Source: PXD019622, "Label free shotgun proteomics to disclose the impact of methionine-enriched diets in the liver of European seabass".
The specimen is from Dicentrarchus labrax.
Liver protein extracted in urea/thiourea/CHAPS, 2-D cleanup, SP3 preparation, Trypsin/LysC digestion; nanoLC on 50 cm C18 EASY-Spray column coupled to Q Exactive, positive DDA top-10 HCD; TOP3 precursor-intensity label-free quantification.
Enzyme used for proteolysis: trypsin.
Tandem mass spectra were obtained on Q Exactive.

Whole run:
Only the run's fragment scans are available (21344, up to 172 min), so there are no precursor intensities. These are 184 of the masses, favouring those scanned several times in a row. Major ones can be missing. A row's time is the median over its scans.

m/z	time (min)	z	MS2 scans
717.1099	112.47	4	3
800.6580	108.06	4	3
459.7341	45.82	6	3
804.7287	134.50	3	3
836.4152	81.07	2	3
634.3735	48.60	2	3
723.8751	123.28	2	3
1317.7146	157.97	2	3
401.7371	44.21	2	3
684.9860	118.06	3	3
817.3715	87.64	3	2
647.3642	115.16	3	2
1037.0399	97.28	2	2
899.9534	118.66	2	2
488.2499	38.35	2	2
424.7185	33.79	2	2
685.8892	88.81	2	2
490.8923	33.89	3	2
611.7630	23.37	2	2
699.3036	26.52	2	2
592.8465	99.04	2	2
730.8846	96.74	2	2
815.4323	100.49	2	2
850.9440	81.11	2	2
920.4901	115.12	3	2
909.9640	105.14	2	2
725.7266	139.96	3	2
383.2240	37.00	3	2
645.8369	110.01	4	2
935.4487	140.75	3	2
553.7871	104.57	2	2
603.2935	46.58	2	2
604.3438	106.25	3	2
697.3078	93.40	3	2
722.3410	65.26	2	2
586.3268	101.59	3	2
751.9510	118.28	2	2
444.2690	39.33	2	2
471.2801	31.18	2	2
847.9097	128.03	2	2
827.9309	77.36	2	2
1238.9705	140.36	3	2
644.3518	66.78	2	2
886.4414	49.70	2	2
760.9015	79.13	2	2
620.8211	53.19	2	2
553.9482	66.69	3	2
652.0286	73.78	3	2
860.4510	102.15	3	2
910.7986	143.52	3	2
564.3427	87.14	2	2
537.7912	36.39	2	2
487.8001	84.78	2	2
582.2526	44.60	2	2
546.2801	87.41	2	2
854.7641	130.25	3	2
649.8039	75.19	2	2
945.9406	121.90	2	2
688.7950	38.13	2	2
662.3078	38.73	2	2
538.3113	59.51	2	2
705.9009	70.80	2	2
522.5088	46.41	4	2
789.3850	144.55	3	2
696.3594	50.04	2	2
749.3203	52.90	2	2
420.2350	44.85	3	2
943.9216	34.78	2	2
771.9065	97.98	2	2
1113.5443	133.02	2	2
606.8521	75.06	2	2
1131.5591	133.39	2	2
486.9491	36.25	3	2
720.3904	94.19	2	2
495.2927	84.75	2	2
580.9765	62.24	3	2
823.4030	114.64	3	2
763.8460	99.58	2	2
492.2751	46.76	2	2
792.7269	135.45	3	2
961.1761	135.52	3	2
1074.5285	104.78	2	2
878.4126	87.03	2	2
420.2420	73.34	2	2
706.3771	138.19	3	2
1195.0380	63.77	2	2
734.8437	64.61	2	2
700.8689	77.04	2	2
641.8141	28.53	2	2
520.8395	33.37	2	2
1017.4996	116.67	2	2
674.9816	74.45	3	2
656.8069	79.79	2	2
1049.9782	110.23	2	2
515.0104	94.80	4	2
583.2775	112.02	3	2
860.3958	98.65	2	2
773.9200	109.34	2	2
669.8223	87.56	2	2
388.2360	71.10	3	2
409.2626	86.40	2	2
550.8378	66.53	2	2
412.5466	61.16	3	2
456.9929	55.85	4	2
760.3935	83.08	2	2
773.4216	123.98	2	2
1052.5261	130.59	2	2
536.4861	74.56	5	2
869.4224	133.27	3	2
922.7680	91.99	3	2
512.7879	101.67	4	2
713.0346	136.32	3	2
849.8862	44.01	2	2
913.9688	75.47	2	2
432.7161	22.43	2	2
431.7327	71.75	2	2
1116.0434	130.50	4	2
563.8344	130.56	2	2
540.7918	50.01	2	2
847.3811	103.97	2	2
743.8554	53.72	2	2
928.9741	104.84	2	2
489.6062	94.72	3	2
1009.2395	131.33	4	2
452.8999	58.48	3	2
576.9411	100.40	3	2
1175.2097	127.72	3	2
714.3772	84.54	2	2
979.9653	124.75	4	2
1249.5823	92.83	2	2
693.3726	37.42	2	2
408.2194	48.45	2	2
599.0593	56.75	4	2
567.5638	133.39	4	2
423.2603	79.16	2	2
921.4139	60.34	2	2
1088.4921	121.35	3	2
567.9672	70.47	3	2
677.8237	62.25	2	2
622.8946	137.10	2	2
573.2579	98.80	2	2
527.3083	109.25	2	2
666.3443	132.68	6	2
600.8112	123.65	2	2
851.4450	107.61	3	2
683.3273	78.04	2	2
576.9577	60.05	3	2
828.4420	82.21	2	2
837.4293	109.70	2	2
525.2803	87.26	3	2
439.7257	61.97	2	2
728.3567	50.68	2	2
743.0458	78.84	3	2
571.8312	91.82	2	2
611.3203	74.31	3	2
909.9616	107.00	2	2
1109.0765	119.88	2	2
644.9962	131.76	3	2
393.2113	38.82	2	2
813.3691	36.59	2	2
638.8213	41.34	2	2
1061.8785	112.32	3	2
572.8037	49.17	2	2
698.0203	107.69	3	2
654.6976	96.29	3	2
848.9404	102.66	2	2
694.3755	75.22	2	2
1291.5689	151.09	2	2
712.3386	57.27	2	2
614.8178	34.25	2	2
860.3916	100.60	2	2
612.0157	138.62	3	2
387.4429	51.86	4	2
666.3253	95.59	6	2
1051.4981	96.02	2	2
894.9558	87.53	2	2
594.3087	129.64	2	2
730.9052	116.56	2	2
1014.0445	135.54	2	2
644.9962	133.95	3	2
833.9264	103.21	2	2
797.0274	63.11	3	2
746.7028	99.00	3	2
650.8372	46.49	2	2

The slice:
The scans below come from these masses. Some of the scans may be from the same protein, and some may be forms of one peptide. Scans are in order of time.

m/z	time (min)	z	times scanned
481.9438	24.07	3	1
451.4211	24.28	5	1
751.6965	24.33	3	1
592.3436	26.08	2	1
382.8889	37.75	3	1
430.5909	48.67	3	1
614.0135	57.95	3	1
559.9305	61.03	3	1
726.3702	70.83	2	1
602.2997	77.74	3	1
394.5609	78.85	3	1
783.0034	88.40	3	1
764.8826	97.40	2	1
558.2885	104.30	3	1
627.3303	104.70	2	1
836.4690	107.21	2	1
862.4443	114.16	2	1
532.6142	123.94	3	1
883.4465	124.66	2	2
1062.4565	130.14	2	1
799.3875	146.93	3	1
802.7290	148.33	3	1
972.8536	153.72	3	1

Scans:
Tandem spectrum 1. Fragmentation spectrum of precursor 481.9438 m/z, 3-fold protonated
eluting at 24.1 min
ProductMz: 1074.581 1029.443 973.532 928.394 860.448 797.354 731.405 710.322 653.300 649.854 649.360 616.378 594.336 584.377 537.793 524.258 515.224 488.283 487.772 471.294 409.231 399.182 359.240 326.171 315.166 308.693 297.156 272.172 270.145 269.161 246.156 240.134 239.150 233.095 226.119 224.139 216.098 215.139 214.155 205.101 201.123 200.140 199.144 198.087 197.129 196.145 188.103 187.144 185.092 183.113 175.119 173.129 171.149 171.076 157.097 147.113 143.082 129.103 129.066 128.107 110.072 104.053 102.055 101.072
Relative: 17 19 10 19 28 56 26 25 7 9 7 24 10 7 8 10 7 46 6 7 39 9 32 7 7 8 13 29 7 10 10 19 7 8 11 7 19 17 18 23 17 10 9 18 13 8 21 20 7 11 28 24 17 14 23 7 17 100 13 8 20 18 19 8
Candidate sequences:
1) KQITIEDKEIAR, 99%
Protein: Flotillin (LOC127363465, A0A8P4KI06)
Marked peaks: 101.072 = Q immonium, 102.055 = E immonium, 175.119 = y1, 239.150 = b2-H2O, 240.134 = b2-NH3, 246.156 = y2, 308.693 = y5^2, 359.240 = y3, 471.294 = b4, 488.283 = y4, 537.793 = y9^2, 584.377 = b5, 594.336 = y10^2, 616.378 = y5, 649.360 = y11-H2O^2, 649.854 = y11-NH3^2, 731.405 = y6, 860.448 = y7, 973.532 = y8, 1074.581 = y9
Further peaks fit a co-eluting peptide: NTVVTMSGEDHPR/3 at m/z 481.56, with 216.098 = b2, 272.172 = y2, 315.166 = b3, 409.231 = y3, 524.258 = y4, 653.300 = y5, 710.322 = y6, 797.354 = y7, 928.394 = y8, 1029.443 = y9

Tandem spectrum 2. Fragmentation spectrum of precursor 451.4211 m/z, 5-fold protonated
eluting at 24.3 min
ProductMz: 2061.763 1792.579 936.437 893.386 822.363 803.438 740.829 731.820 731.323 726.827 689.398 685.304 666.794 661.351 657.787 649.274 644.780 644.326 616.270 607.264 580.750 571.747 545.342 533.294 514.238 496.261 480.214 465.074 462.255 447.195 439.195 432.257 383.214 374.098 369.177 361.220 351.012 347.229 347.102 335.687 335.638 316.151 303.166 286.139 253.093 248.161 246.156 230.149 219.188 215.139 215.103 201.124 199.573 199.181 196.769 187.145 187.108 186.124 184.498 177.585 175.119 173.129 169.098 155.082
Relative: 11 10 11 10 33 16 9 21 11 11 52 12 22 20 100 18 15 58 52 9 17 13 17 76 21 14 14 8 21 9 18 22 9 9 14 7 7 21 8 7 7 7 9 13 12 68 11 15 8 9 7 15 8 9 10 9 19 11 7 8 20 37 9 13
Candidate sequences:
1) NRQDNGHHSNATFIQADVTK, 99%
Protein: phosphoethanolamine N-methyltransferase (pmt, A0A8C4F0C1)
Marked peaks: 173.129 = VT-CO internal, 187.108 = DV-CO internal, 201.124 = VT internal, 215.103 = DV internal, 230.149 = y2-H2O, 248.161 = y2, 286.139 = ADV internal, 316.151 = DVT internal, 347.229 = y3, 462.255 = y4, 480.214 = b8^2, 514.238 = b4, 533.294 = y5, 571.747 = b10-H2O^2, 580.750 = b10^2, 607.264 = b11-H2O^2, 616.270 = b11^2, 644.326 = y6-NH3, 657.787 = b12-H2O^2, 661.351 = y6, 666.794 = b12^2, 685.304 = b6, 731.323 = b13-H2O^2, 731.820 = b13-NH3^2, 822.363 = b7

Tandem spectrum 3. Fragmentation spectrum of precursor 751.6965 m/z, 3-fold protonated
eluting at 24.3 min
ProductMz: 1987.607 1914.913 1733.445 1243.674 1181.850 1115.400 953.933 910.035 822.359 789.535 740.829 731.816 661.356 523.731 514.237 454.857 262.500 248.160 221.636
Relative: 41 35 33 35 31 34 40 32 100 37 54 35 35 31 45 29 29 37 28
The same neutral mass as scan 2, in a different charge state and at about the same time. The peaks in common include scan 2's b4, b7, y2 and y6.
Candidate sequences:
1) NRQDNGHHSNATFIQADVTK, 90%
Protein: phosphoethanolamine N-methyltransferase (pmt, A0A8C4F0C1)
Marked peaks: 248.160 = y2, 514.237 = b4, 523.731 = b9^2, 661.356 = y6, 731.816 = b13-NH3^2, 822.359 = b7, 953.933 = b17^2

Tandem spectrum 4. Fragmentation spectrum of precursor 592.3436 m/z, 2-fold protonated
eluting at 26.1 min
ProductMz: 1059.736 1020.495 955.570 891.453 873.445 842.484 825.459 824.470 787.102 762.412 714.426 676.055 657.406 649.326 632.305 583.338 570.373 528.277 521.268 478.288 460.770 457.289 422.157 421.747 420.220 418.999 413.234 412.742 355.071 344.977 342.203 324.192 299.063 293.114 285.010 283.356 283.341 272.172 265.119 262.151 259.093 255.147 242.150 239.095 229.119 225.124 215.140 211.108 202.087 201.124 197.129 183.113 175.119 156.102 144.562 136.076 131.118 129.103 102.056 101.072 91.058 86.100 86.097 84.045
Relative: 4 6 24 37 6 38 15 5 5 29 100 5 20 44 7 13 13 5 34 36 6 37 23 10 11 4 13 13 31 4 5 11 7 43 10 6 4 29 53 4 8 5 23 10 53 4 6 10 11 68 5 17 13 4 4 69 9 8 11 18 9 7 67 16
Candidate sequences:
1) EVLQGSLGKPR, 99%
Protein: Ribosomal protein (rpl10a, A0A8C4GSZ2)
Marked peaks: 84.045 = E-H2O immonium, 86.097 = L/I immonium, 101.072 = Q immonium, 102.056 = a1, 175.119 = y1, 201.124 = a2, 211.108 = b2-H2O, 229.119 = b2, 242.150 = LQ internal, 255.147 = y2-NH3, 272.172 = y2, 324.192 = b3-H2O, 342.203 = b3, 412.742 = y8-H2O^2, 413.234 = y8-NH3^2, 421.747 = y8^2, 457.289 = y4, 478.288 = y9^2, 570.373 = y5, 583.338 = p-H2O^2, 657.406 = y6, 714.426 = y7, 824.470 = y8-H2O, 825.459 = y8-NH3, 842.484 = y8, 955.570 = y9

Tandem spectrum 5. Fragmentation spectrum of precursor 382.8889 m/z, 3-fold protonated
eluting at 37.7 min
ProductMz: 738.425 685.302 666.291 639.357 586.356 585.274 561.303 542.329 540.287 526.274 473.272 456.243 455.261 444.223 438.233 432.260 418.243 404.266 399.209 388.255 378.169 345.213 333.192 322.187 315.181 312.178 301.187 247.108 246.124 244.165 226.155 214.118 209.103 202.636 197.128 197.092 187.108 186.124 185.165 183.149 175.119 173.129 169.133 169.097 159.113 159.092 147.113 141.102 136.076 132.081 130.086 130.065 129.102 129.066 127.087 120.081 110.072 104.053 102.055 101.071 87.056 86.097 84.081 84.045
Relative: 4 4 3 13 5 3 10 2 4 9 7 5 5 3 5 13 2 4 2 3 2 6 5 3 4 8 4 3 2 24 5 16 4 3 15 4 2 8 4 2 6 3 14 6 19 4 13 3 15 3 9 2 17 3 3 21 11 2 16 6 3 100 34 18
Candidate sequences:
1) KGFVEIQTPK, 99%
Protein: Aspartate--tRNA ligase, cytoplasmic (dars1, A0A8C4I1I2)
Marked peaks: 84.045 = E-H2O immonium, 84.081 = K-NH3 immonium, 86.097 = L/I immonium, 101.071 = Q immonium, 102.055 = E immonium, 120.081 = F immonium, 129.102 = y1-H2O, 130.086 = y1-NH3, 147.113 = y1, 169.097 = b2-NH3, 186.124 = b2, 226.155 = y2-H2O, 244.165 = y2, 315.181 = b3-H2O, 333.192 = b3, 345.213 = y3, 404.266 = a4, 432.260 = b4, 455.261 = y4-H2O, 456.243 = y4-NH3, 473.272 = y4, 561.303 = b5, 586.356 = y5

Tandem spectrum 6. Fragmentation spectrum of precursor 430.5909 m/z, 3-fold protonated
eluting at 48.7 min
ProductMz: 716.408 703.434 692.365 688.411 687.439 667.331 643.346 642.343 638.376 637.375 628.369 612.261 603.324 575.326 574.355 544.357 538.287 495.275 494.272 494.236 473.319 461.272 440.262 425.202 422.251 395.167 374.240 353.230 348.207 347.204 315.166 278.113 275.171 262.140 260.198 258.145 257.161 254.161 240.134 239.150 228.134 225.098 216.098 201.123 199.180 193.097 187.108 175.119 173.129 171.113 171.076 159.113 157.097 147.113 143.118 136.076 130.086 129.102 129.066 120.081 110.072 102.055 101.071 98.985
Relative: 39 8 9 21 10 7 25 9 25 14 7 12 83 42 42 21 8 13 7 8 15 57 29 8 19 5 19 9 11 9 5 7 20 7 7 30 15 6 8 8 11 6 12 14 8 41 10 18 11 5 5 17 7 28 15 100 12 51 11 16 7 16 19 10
Candidate sequences:
1) RPVSYLLSVQK, 99%
Protein: Complement C4B (Chido/Rodgers blood group) (LOC127366977, A0A8C4ES51)
Marked peaks: 101.071 = Q immonium, 129.102 = y1-H2O, 130.086 = y1-NH3, 136.076 = Y immonium, 147.113 = y1, 159.113 = VS-CO internal, 173.129 = LS-CO internal, 187.108 = VS internal, 201.123 = LS internal, 228.134 = VQ internal, 254.161 = b2, 257.161 = y2-H2O, 258.145 = y2-NH3, 275.171 = y2, 315.166 = SVQ internal, 353.230 = b3, 374.240 = y3, 422.251 = b4-H2O, 440.262 = b4, 461.272 = y4, 574.355 = y5, 575.326 = a5, 603.324 = b5, 687.439 = y6, 688.411 = a6, 716.408 = b6

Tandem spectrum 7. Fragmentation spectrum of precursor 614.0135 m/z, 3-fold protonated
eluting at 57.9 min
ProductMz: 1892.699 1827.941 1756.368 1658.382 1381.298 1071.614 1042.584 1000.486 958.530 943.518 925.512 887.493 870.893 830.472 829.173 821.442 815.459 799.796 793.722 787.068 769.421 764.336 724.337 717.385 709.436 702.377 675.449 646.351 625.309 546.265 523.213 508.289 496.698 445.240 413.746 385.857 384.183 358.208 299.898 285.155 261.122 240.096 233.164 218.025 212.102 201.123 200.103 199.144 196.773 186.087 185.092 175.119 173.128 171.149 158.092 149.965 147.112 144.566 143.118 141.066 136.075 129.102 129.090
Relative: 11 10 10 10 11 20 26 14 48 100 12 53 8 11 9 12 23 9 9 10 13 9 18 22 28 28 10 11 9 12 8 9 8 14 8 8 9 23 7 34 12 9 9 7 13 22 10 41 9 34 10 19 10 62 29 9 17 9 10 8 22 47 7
Candidate sequences:
1) VVAQSGNIIAGIANEQKK, 90%
Protein: GMP synthase [glutamine-hydrolyzing] (gmps, A0A8C4DA96)
Marked peaks: 129.102 = y1-H2O, 147.112 = y1, 171.149 = a2, 199.144 = b2, 285.155 = GNI internal, 646.351 = y5, 717.385 = y6, 769.421 = b8, 821.442 = y16^2, 830.472 = y7, 887.493 = y8, 958.530 = y9, 1071.614 = y10

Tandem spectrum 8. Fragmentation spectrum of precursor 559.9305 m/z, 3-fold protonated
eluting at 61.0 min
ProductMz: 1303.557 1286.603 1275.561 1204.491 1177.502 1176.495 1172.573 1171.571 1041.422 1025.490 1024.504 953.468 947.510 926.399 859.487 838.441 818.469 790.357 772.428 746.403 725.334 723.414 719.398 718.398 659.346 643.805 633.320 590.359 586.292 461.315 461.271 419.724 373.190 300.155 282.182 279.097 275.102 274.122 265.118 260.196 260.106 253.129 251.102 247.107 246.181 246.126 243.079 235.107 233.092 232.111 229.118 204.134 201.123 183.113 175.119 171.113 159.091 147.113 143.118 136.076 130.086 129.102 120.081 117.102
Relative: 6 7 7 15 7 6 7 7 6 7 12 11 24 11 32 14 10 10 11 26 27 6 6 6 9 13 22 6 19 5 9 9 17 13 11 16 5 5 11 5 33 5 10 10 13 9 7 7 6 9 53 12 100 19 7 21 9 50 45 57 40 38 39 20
Candidate sequences:
1) VEYDFADDRYSAVK, 99%
Protein: UDP-glucose ceramide glucosyltransferase-like 1 (uggt1, A0A8C4EPZ9)
Marked peaks: 120.081 = F immonium, 129.102 = y1-H2O, 130.086 = y1-NH3, 136.076 = Y immonium, 143.118 = AV-CO internal, 147.113 = y1, 171.113 = AV internal, 201.123 = a2, 229.118 = b2, 233.092 = YS-H2O internal, 246.181 = y2, 251.102 = YS internal, 279.097 = YD internal, 419.724 = y7^2, 586.292 = y10^2, 643.805 = y11^2, 723.414 = y6, 725.334 = y12^2, 838.441 = y7, 953.468 = y8, 1024.504 = y9, 1171.571 = y10, 1172.573 = y10 M+1, 1286.603 = y11

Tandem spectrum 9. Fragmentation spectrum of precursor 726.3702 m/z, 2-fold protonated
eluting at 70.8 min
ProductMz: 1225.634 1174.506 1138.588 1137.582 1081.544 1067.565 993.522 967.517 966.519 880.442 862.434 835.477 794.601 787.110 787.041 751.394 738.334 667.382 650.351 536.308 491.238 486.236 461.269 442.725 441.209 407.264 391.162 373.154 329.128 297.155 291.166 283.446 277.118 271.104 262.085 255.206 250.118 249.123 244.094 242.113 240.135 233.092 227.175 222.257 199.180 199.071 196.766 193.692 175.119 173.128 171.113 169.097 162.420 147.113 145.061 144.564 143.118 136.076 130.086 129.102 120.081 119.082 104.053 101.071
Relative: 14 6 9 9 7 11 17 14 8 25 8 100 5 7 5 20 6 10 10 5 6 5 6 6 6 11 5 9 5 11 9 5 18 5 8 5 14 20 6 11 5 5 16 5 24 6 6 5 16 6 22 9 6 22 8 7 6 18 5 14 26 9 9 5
Candidate sequences:
1) IGSGGSLETNEFIK, 99%
Protein: Family with sequence similarity 234 member A (fam234a, A0A8P4KQP0)
Marked peaks: 120.081 = F immonium, 129.102 = y1-H2O, 130.086 = y1-NH3, 143.118 = a2, 147.113 = y1, 171.113 = b2, 240.135 = b3-H2O, 297.155 = b4-H2O, 373.154 = NEF-H2O internal, 391.162 = NEF internal, 407.264 = y3, 441.209 = b6-H2O, 536.308 = y4, 650.351 = y5, 751.394 = y6, 862.434 = y7-H2O, 880.442 = y7, 993.522 = y8, 1137.582 = y10, 1138.588 = y10 M+1

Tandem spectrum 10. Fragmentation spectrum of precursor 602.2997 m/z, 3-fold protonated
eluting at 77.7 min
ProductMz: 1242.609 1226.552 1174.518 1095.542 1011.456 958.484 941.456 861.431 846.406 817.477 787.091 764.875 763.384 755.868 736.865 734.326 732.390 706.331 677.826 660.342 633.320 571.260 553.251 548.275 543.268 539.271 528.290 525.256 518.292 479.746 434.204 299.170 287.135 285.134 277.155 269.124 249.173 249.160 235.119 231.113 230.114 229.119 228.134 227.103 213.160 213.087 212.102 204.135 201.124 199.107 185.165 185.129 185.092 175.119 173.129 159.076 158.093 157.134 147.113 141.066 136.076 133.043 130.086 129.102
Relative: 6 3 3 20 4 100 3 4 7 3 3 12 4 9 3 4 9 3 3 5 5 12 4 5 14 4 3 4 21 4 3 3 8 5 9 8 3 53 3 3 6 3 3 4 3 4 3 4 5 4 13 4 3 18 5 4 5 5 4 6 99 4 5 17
Candidate sequences:
1) LYGTQFHPEVDLTER, 99%
Protein: GMP synthase [glutamine-hydrolyzing] (gmps, A0A8C4DA96)
Marked peaks: 136.076 = Y immonium, 141.066 = GT-H2O internal, 158.093 = y1-NH3, 159.076 = GT internal, 175.119 = y1, 199.107 = PE-CO internal, 201.124 = EV-CO internal, 212.102 = TQ-H2O internal, 227.103 = PE internal, 229.119 = EV internal, 230.114 = TQ internal, 235.119 = HP internal, 249.160 = a2, 277.155 = b2, 285.134 = FH internal, 287.135 = y2-NH3, 434.204 = GTQF internal, 479.746 = y8^2, 518.292 = y4, 539.271 = y9-H2O^2, 548.275 = y9^2, 633.320 = y5, 732.390 = y6, 755.868 = y13-H2O^2, 764.875 = y13^2, 846.406 = y14^2, 861.431 = y7, 941.456 = y8-NH3, 958.484 = y8, 1095.542 = y9, 1242.609 = y10

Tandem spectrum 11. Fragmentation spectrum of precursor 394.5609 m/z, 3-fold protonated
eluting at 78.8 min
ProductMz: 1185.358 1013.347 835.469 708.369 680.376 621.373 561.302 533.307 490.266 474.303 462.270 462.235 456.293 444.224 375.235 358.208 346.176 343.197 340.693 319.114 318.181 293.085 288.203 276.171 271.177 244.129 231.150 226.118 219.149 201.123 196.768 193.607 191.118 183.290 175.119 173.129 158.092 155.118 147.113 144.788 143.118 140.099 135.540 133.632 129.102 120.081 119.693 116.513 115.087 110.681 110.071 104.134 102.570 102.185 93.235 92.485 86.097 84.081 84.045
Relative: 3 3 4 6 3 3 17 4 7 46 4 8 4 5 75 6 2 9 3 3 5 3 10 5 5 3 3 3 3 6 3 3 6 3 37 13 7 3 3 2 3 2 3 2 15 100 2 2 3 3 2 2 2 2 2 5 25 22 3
Candidate sequences:
1) AFKDVFVSLR, 99%
Protein: Complement C4B (Chido/Rodgers blood group) (LOC127366977, A0A8C4ES51)
Marked peaks: 84.081 = K-NH3 immonium, 86.097 = L/I immonium, 120.081 = F immonium, 158.092 = y1-NH3, 173.129 = SL-CO internal, 175.119 = y1, 191.118 = a2, 201.123 = SL internal, 244.129 = KD internal, 271.177 = y2-NH3, 276.171 = FK internal, 288.203 = y2, 343.197 = KDV internal, 346.176 = b6-NH3^2, 358.208 = y3-NH3, 375.235 = y3, 444.224 = b4-H2O, 456.293 = y4-H2O, 462.235 = b4, 474.303 = y4, 490.266 = FKDV internal, 533.307 = a5, 561.302 = b5, 621.373 = y5, 680.376 = a6, 708.369 = b6, 835.469 = y7

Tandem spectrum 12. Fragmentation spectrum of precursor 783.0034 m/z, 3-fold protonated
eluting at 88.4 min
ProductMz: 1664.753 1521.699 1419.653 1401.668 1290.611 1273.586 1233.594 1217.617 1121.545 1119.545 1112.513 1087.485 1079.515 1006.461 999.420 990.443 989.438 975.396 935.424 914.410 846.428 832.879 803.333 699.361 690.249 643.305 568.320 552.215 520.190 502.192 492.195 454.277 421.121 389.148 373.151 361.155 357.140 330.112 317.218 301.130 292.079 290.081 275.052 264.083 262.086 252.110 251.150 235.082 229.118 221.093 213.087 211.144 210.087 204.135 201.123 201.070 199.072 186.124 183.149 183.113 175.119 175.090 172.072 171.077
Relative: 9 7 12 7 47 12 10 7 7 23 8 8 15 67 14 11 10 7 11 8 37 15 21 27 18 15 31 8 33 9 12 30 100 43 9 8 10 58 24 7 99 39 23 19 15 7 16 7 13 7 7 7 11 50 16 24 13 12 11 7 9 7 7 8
Candidate sequences:
1) MC(cam)EVYGSTEGNLC(cam)FMNHIGK, 99%
Protein: long-chain-fatty-acid--CoA ligase (A0A8P4GLC7)
Marked peaks: 172.072 = GN internal, 186.124 = y2-H2O, 201.123 = EV-CO internal, 204.135 = y2, 221.093 = YG internal, 229.118 = EV internal, 251.150 = HI internal, 252.110 = NH internal, 262.086 = C(cam)E-CO internal, 264.083 = a2, 290.081 = C(cam)E internal, 292.079 = b2, 317.218 = y3, 389.148 = C(cam)EV internal, 421.121 = b3, 454.277 = y4, 492.195 = a4, 520.190 = b4, 552.215 = C(cam)EVY internal, 568.320 = y5, 699.361 = y6, 832.879 = y15^2, 846.428 = y7, 914.410 = y16^2, 989.438 = y8-NH3, 990.443 = y8-NH3 M+1, 1006.461 = y8, 1119.545 = y9, 1233.594 = y10, 1273.586 = y11-NH3, 1290.611 = y11, 1419.653 = y12, 1664.753 = y15

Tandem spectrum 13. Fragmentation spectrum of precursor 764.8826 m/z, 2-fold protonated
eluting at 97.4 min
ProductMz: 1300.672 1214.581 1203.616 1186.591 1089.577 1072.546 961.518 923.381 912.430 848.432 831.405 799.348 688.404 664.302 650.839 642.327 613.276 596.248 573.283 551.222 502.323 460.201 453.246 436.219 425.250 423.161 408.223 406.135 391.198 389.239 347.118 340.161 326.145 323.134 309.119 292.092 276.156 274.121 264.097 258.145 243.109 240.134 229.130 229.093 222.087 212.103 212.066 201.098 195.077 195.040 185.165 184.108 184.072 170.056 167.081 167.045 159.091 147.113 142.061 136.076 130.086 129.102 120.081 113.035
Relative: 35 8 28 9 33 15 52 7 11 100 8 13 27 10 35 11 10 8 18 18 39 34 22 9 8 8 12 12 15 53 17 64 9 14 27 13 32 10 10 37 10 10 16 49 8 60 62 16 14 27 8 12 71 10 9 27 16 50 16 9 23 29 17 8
Candidate sequences:
1) NNPNQIC(cam)WLLEK, 99%
Protein: phosphoethanolamine N-methyltransferase (pmt, A0A8C4F0C1)
Marked peaks: 129.102 = y1-H2O, 130.086 = y1-NH3, 147.113 = y1, 159.091 = W immonium, 184.108 = NP-CO internal, 201.098 = a2, 212.066 = b2-NH3, 212.103 = NP internal, 229.093 = b2, 243.109 = NQ internal, 258.145 = y2-H2O, 274.121 = IC(cam) internal, 276.156 = y2, 309.119 = b3-NH3, 326.145 = b3, 340.161 = PNQ internal, 347.118 = C(cam)W internal, 389.239 = y3, 423.161 = b4-NH3, 453.246 = PNQI internal, 460.201 = IC(cam)W internal, 502.323 = y4, 551.222 = b5-NH3, 573.283 = IC(cam)WL internal, 613.276 = PNQIC(cam) internal, 642.327 = y10-NH3^2, 650.839 = y10^2, 664.302 = b6-NH3, 688.404 = y5, 831.405 = y6-NH3, 848.432 = y6, 961.518 = y7, 1072.546 = y8-NH3, 1089.577 = y8, 1186.591 = y9-NH3, 1203.616 = y9, 1300.672 = y10

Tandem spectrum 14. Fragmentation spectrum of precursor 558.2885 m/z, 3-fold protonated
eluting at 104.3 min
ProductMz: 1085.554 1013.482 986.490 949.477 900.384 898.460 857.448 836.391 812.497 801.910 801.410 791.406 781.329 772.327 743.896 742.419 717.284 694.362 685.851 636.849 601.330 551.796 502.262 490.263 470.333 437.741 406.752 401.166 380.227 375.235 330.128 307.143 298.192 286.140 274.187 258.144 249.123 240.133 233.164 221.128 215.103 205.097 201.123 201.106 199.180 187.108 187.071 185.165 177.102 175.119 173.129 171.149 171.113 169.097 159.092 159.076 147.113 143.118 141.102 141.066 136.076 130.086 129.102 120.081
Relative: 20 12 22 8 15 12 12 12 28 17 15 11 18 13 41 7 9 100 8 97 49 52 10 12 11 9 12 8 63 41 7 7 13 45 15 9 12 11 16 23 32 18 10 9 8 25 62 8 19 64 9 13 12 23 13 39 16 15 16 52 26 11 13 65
Candidate sequences:
1) ADVDAVVEDLRDTVR, 99%
Protein: Selenocysteine lyase (A0A8C4HXP0)
Marked peaks: 143.118 = AV-CO internal, 159.076 = a2, 171.113 = AV internal, 173.129 = TV-CO internal, 175.119 = y1, 187.071 = b2, 187.108 = DV-CO internal, 201.123 = TV internal, 215.103 = DV internal, 258.144 = a3, 274.187 = y2, 286.140 = b3, 330.128 = DVD internal, 375.235 = y3, 380.227 = y6^2, 401.166 = b4, 437.741 = y7^2, 490.263 = y4, 502.262 = y8^2, 551.796 = y9^2, 601.330 = y10^2, 636.849 = y11^2, 685.851 = y12-NH3^2, 694.362 = y12^2, 742.419 = y6-NH3, 743.896 = y13^2, 801.410 = y14^2, 801.910 = y14^2 M+1, 857.448 = y7-NH3, 986.490 = y8-NH3, 1085.554 = y9-NH3

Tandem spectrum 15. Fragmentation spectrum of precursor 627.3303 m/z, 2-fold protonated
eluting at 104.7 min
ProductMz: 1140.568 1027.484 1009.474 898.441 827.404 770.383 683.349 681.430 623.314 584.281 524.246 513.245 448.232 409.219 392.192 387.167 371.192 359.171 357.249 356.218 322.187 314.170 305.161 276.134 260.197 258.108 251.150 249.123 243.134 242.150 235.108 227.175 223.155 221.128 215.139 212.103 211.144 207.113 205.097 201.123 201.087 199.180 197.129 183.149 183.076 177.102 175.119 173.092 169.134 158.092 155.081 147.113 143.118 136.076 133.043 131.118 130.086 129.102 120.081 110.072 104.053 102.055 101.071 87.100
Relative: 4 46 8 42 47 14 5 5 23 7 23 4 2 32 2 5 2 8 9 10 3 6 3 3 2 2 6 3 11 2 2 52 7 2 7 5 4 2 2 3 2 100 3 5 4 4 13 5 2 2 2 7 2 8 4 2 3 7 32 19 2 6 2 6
Candidate sequences:
1) LLEAGFVDSFR, 99%
Protein: exodeoxyribonuclease III (apex1, A0A8C4E3B2)
Marked peaks: 102.055 = E immonium, 120.081 = F immonium, 158.092 = y1-NH3, 173.092 = EA-CO internal, 175.119 = y1, 177.102 = GF-CO internal, 183.076 = EA-H2O internal, 199.180 = a2, 201.087 = EA internal, 205.097 = GF internal, 207.113 = SF-CO internal, 215.139 = LE-CO internal, 227.175 = b2, 235.108 = SF internal, 243.134 = LE internal, 258.108 = EAG internal, 276.134 = AGF internal, 305.161 = y2-NH3, 314.170 = LEA internal, 322.187 = y2, 356.218 = b3, 371.192 = LEAG internal, 392.192 = y3-NH3, 409.219 = y3, 524.246 = y4, 623.314 = y5, 770.383 = y6, 827.404 = y7, 898.441 = y8, 1009.474 = y9-H2O, 1027.484 = y9, 1140.568 = y10

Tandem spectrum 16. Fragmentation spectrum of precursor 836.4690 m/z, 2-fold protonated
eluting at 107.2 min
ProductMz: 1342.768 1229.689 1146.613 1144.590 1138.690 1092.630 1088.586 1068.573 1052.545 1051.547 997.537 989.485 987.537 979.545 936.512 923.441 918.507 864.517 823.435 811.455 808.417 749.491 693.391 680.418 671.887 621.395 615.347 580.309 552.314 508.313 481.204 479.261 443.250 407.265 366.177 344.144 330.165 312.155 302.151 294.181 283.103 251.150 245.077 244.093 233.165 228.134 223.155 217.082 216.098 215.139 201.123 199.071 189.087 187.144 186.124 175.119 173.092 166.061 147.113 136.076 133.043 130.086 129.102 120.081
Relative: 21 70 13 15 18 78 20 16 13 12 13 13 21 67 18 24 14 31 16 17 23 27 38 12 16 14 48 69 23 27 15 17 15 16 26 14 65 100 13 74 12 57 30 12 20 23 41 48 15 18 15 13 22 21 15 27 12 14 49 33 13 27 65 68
Candidate sequences:
1) DTILHIDDKLTLFK, 99%
Protein: phosphoethanolamine N-methyltransferase (pmt, A0A8C4F0C1)
Marked peaks: 120.081 = F immonium, 129.102 = y1-H2O, 130.086 = y1-NH3, 147.113 = y1, 187.144 = TI-CO internal, 189.087 = a2, 199.071 = b2-H2O, 215.139 = TI internal, 217.082 = b2, 223.155 = LH-CO internal, 251.150 = LH internal, 294.181 = y2, 312.155 = b3-H2O, 330.165 = b3, 344.144 = IDD internal, 366.177 = HID internal, 407.265 = y3, 443.250 = b4, 479.261 = LHID internal, 481.204 = HIDD internal, 508.313 = y4, 552.314 = a5, 580.309 = b5, 615.347 = y10^2, 621.395 = y5, 671.887 = y11^2, 693.391 = b6, 749.491 = y6, 808.417 = b7, 864.517 = y7, 923.441 = b8, 979.545 = y8, 1051.547 = b9, 1052.545 = b9 M+1, 1092.630 = y9, 1146.613 = b10-H2O, 1229.689 = y10, 1342.768 = y11

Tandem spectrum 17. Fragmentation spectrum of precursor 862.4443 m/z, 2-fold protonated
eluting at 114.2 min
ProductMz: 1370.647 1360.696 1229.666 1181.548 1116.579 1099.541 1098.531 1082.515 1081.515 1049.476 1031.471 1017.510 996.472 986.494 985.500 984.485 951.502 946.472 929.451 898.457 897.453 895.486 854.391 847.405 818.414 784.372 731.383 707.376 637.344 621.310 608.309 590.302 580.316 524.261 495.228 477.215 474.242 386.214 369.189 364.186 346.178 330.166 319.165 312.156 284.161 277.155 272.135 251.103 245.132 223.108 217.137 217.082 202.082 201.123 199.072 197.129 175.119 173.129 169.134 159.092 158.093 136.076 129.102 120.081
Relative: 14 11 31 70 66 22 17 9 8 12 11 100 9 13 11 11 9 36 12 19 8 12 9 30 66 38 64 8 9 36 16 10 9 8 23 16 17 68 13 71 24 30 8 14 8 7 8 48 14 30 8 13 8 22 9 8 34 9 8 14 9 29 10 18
Candidate sequences:
1) SYLMLVAQSPTFPGGR, 99%
Protein: Complement C4B (Chido/Rodgers blood group) (LOC127366977, A0A8C4ES51)
Marked peaks: 120.081 = F immonium, 136.076 = Y immonium, 158.093 = y1-NH3, 175.119 = y1, 217.137 = LM-CO internal, 223.108 = a2, 245.132 = LM internal, 251.103 = b2, 272.135 = y3-NH3, 277.155 = YL internal, 346.178 = b3-H2O, 364.186 = b3, 369.189 = y4-NH3, 386.214 = y4, 477.215 = b4-H2O, 495.228 = b4, 580.316 = a5, 590.302 = b5-H2O, 608.309 = b5, 707.376 = b6, 731.383 = y7, 818.414 = y8, 929.451 = y9-NH3, 946.472 = y9, 1017.510 = y10, 1116.579 = y11, 1229.666 = y12, 1360.696 = y13

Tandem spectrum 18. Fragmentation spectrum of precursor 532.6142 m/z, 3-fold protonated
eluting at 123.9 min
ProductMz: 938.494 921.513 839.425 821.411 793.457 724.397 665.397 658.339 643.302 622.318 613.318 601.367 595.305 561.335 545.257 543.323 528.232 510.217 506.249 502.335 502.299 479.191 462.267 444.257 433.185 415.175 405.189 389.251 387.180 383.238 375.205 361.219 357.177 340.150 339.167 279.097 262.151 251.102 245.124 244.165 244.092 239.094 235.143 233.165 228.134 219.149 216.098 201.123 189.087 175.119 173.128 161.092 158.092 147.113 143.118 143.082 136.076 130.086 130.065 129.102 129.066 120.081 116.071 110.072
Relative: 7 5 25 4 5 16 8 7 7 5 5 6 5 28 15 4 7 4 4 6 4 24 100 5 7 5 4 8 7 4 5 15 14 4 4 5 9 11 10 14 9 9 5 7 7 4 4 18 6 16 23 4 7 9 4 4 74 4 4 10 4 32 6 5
Candidate sequences:
1) STLNELVDYVTVSR, 99%
Protein: Serine/threonine protein phosphatase 2A regulatory subunit (A0A8C4F1K0)
Marked peaks: 136.076 = Y immonium, 158.092 = y1-NH3, 161.092 = a2, 173.128 = VT-CO internal, 175.119 = y1, 189.087 = b2, 201.123 = VT internal, 216.098 = NE-CO internal, 228.134 = LN internal, 244.092 = NE internal, 245.124 = y2-NH3, 251.102 = DY-CO internal, 262.151 = y2, 279.097 = DY internal, 339.167 = LNE-H2O internal, 357.177 = LNE internal, 361.219 = y3, 444.257 = y4-H2O, 462.267 = y4, 528.232 = b5-NH3, 543.323 = y5-H2O, 545.257 = b5, 561.335 = y5, 658.339 = b6, 724.397 = y6, 821.411 = y7-H2O, 839.425 = y7, 938.494 = y8

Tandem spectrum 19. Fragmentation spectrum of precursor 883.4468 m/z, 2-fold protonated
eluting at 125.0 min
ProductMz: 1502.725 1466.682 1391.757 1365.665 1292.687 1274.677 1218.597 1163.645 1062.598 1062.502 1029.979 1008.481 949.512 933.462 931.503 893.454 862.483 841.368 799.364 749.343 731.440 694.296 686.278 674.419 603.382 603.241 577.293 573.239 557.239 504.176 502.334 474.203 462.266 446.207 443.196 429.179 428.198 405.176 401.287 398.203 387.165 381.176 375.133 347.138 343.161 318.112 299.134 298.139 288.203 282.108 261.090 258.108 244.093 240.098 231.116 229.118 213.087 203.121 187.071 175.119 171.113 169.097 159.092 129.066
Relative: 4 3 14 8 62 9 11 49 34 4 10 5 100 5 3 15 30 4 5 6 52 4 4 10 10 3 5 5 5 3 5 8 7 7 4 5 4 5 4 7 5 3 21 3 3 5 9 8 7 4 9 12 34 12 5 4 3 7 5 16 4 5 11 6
Candidate sequences:
1) (ac)-M(ox)GQVAVLISSSIC(cam)TNK, 60%
Protein: Reverse transcriptase domain-containing protein (A0A8P4GAF8), if the peptide is right
Marked peaks: 347.138 = a3, 375.133 = b3, 446.207 = a4, 474.203 = b4, 1274.677 = y12-H2O, 1292.687 = y12, 1391.757 = y13
Further peaks fit a co-eluting peptide: EQFWPAVC(cam)EHFGVEALGDDSSIR/3 at m/z 883.74, with 175.119 = y1, 258.108 = b2, 288.203 = y2, 405.176 = b3, 462.266 = y4, 577.293 = y5, 749.343 = y7, 933.462 = y9, 1062.502 = y10, 1218.597 = y12, 1365.665 = y13, 1502.725 = y14

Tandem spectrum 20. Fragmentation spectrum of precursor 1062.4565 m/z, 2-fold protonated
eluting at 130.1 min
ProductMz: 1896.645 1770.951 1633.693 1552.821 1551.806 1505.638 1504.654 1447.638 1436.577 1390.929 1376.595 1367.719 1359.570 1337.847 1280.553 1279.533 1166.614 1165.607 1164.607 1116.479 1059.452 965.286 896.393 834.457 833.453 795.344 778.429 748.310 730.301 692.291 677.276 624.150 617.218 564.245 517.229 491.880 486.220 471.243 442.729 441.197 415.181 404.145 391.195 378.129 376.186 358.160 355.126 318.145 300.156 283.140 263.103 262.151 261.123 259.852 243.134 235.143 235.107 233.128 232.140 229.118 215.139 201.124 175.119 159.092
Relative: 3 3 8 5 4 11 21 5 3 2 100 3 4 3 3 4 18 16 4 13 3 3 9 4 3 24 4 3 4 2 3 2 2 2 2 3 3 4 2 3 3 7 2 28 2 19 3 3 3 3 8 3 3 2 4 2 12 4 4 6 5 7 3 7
Candidate sequences:
1) DFDLEGAPYGYTPFC(cam)ESR, 99%
Protein: UDP-glucose ceramide glucosyltransferase-like 1 (uggt1, A0A8C4EPZ9)
Marked peaks: 175.119 = y1, 201.124 = DL-CO internal, 215.139 = LE-CO internal, 229.118 = DL internal, 233.128 = PY-CO internal, 235.107 = a2, 243.134 = LE internal, 261.123 = PY internal, 262.151 = y2, 263.103 = b2, 300.156 = LEG internal, 318.145 = PYG internal, 358.160 = DLE internal, 376.186 = FDL internal, 378.129 = b3, 391.195 = y3, 415.181 = DLEG internal, 677.276 = b6, 730.301 = b7-H2O, 748.310 = b7, 795.344 = y6, 896.393 = y7, 1059.452 = y8, 1116.479 = y9, 1279.533 = y10, 1359.570 = y11-NH3, 1376.595 = y11, 1447.638 = y12, 1504.654 = y13, 1633.693 = y14

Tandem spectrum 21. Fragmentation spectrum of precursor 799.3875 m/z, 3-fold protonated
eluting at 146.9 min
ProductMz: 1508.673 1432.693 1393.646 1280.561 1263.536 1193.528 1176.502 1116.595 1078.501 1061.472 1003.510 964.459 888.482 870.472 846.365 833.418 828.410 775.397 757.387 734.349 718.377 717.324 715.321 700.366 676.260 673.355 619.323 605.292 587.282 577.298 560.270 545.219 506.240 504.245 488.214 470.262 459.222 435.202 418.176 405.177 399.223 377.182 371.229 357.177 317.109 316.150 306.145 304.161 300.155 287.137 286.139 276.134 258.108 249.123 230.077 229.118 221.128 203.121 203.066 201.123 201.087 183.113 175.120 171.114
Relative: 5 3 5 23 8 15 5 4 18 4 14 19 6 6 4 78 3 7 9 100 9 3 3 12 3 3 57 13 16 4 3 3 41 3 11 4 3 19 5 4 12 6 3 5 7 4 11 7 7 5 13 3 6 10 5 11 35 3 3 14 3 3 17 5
Candidate sequences:
1) TFGAEVLGLDLSDNMVDIAMER, 99%
Protein: phosphoethanolamine N-methyltransferase (pmt, A0A8C4F0C1)
Marked peaks: 171.114 = LG internal, 175.120 = y1, 183.113 = LS-H2O internal, 201.087 = AE internal, 201.123 = LS internal, 203.066 = SD internal, 221.128 = a2, 229.118 = EV internal, 230.077 = DN internal, 249.123 = b2, 258.108 = GAE internal, 276.134 = FGA internal, 286.139 = GLD internal, 287.137 = y2-NH3, 300.155 = AEV internal, 304.161 = y2, 306.145 = b3, 316.150 = DLS internal, 317.109 = SDN internal, 357.177 = GAEV internal, 377.182 = b4, 399.223 = EVLG internal, 405.177 = FGAE internal, 418.176 = y3-NH3, 435.202 = y3, 488.214 = b5-H2O, 506.240 = y4, 577.298 = a6, 587.282 = b6-H2O, 605.292 = b6, 619.323 = y5, 700.366 = b7-H2O, 717.324 = y6-NH3, 718.377 = b7, 734.349 = y6, 757.387 = b8-H2O, 775.397 = b8, 833.418 = y7, 870.472 = b9-H2O, 888.482 = b9, 964.459 = y8, 1003.510 = b10, 1061.472 = y9-NH3, 1078.501 = y9, 1116.595 = b11, 1176.502 = y10-NH3, 1193.528 = y10, 1263.536 = y11-NH3, 1280.561 = y11, 1393.646 = y12, 1432.693 = b14, 1508.673 = y13

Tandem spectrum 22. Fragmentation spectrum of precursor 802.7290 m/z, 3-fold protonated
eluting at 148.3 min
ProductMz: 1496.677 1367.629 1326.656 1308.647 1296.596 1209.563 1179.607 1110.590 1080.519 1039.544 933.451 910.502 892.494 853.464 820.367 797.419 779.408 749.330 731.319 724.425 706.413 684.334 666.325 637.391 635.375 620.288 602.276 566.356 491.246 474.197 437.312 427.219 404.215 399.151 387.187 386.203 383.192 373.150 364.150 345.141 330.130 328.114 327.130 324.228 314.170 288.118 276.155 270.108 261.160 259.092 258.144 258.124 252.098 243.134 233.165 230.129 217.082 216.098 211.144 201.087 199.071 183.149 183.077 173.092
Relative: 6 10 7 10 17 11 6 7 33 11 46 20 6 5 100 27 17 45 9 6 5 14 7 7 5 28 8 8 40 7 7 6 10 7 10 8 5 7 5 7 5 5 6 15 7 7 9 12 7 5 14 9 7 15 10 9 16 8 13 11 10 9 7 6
Candidate sequences:
1) WADTPLLLEASEFLAEESQEK, 98%
Protein: UDP-glucose ceramide glucosyltransferase-like 1 (uggt1, A0A8C4EPZ9)
Marked peaks: 173.092 = EA-CO internal, 183.077 = EA-H2O internal, 183.149 = PL-CO internal, 199.071 = DT-H2O internal, 201.087 = EA internal, 211.144 = PL internal, 216.098 = SQ internal, 217.082 = DT internal, 230.129 = a2, 233.165 = FL-CO internal, 243.134 = LE internal, 258.124 = b2, 258.144 = y2-H2O, 259.092 = EE internal, 261.160 = FL internal, 270.108 = ADT-H2O internal, 276.155 = y2, 288.118 = ADT internal, 314.170 = LEA internal, 324.228 = PLL internal, 327.130 = ESQ-H2O internal, 330.130 = AEE internal, 345.141 = ESQ internal, 364.150 = SEF internal, 373.150 = b3, 386.203 = y3-H2O, 387.187 = y3-NH3, 404.215 = y3, 427.219 = DTPL internal, 437.312 = PLLL internal, 474.197 = b4, 491.246 = y4, 566.356 = PLLLE internal, 602.276 = y5-H2O, 620.288 = y5, 637.391 = PLLLEA internal, 666.325 = b6-H2O, 684.334 = b6, 731.319 = y6-H2O, 749.330 = y6, 779.408 = b7-H2O, 797.419 = b7, 820.367 = y7, 892.494 = b8-H2O, 910.502 = b8, 933.451 = y8, 1039.544 = b9, 1080.519 = y9, 1110.590 = b10, 1179.607 = b11-H2O, 1209.563 = y10, 1296.596 = y11, 1308.647 = b12-H2O, 1326.656 = b12, 1367.629 = y12, 1496.677 = y13

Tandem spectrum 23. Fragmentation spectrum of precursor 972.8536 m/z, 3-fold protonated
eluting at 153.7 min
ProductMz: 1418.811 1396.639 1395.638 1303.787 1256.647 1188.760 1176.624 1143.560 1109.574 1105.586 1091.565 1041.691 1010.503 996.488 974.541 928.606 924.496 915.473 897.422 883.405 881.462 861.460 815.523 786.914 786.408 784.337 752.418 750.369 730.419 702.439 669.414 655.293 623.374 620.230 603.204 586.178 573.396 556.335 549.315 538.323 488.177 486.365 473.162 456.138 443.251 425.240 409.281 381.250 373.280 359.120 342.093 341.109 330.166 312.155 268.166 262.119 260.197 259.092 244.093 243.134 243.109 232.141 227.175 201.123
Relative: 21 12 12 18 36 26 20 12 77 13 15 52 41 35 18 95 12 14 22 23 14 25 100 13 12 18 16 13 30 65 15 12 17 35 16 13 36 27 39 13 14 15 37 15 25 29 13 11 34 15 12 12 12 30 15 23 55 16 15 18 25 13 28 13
Candidate sequences:
1) IIGPLEEEEVFNQDDFLLLESIILK, 99%
Protein: UDP-glucose ceramide glucosyltransferase-like 1 (uggt1, A0A8C4EPZ9)
Marked peaks: 201.123 = SI internal, 227.175 = b2, 243.109 = NQ internal, 243.134 = LE internal, 244.093 = QD internal, 259.092 = EE internal, 260.197 = y2, 262.119 = FN internal, 268.166 = IGP internal, 312.155 = LES-H2O internal, 330.166 = LES internal, 359.120 = QDD internal, 373.280 = y3, 381.250 = b4, 443.251 = LLES internal, 473.162 = NQDD internal, 486.365 = y4, 573.396 = y5, 623.374 = b6, 702.439 = y6, 752.418 = b7, 815.523 = y7, 881.462 = b8, 928.606 = y8, 1010.503 = b9, 1041.691 = y9, 1091.565 = b10-H2O, 1109.574 = b10, 1188.760 = y10, 1256.647 = b11, 1303.787 = y11, 1418.811 = y12

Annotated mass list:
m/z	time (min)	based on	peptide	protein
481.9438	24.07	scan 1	KQITIEDKEIAR	Flotillin (A0A8P4KI06)
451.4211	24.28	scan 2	NRQDNGHHSNATFIQADVTK	pmt
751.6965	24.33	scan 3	NRQDNGHHSNATFIQADVTK	pmt
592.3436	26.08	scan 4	EVLQGSLGKPR	rpl10a
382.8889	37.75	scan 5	KGFVEIQTPK	dars1
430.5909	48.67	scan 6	RPVSYLLSVQK	Complement C4B (Chido/Rodgers blood group) (A0A8C4ES51)
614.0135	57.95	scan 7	VVAQSGNIIAGIANEQKK	gmps
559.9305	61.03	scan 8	VEYDFADDRYSAVK	uggt1
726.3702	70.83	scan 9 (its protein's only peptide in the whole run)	IGSGGSLETNEFIK	fam234a (rests on one peptide)
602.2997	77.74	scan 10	LYGTQFHPEVDLTER	gmps
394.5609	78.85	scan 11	AFKDVFVSLR	Complement C4B (Chido/Rodgers blood group) (A0A8C4ES51)
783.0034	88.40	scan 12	MC(cam)EVYGSTEGNLC(cam)FMNHIGK	long-chain-fatty-acid--CoA ligase (A0A8P4GLC7)
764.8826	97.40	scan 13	NNPNQIC(cam)WLLEK	pmt
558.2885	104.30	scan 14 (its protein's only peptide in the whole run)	ADVDAVVEDLRDTVR	Selenocysteine lyase (A0A8C4HXP0) (rests on one peptide)
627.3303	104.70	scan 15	LLEAGFVDSFR	apex1
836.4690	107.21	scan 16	DTILHIDDKLTLFK	pmt
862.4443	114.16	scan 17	SYLMLVAQSPTFPGGR	Complement C4B (Chido/Rodgers blood group) (A0A8C4ES51)
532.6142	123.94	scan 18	STLNELVDYVTVSR	Serine/threonine protein phosphatase 2A regulatory subunit (A0A8C4F1K0)
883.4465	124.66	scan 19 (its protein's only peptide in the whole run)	(ac)-M(ox)GQVAVLISSSIC(cam)TNK (uncertain)	Reverse transcriptase domain-containing protein (A0A8P4GAF8), if the peptide is right (rests on one peptide)
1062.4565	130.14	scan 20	DFDLEGAPYGYTPFC(cam)ESR	uggt1
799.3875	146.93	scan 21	TFGAEVLGLDLSDNMVDIAMER	pmt
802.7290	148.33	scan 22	WADTPLLLEASEFLAEESQEK	uggt1
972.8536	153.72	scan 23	IIGPLEEEEVFNQDDFLLLESIILK	uggt1

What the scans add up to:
- Scans 2, 3, 13, 16 and 21: 4 peptides of phosphoethanolamine N-methyltransferase (pmt, A0A8C4F0C1). These scans cover residues 91-110, 216-227, 307-328 and 361-374 of its 496 residues.
- Scans 6, 11 and 17: 3 peptides of Complement C4B (Chido/Rodgers blood group) (LOC127366977, A0A8C4ES51). These scans cover residues 104-119, 813-822 and 1099-1109 of its 1708 residues.
- Scans 7 and 10: 2 peptides of GMP synthase [glutamine-hydrolyzing] (gmps, A0A8C4DA96). These scans cover residues 202-234 of its 729 residues.
- Scans 8, 20, 22 and 23: 4 peptides of UDP-glucose ceramide glucosyltransferase-like 1 (uggt1, A0A8C4EPZ9). These scans cover residues 47-67, 890-914, 955-968 and 1364-1381 of its 1538 residues.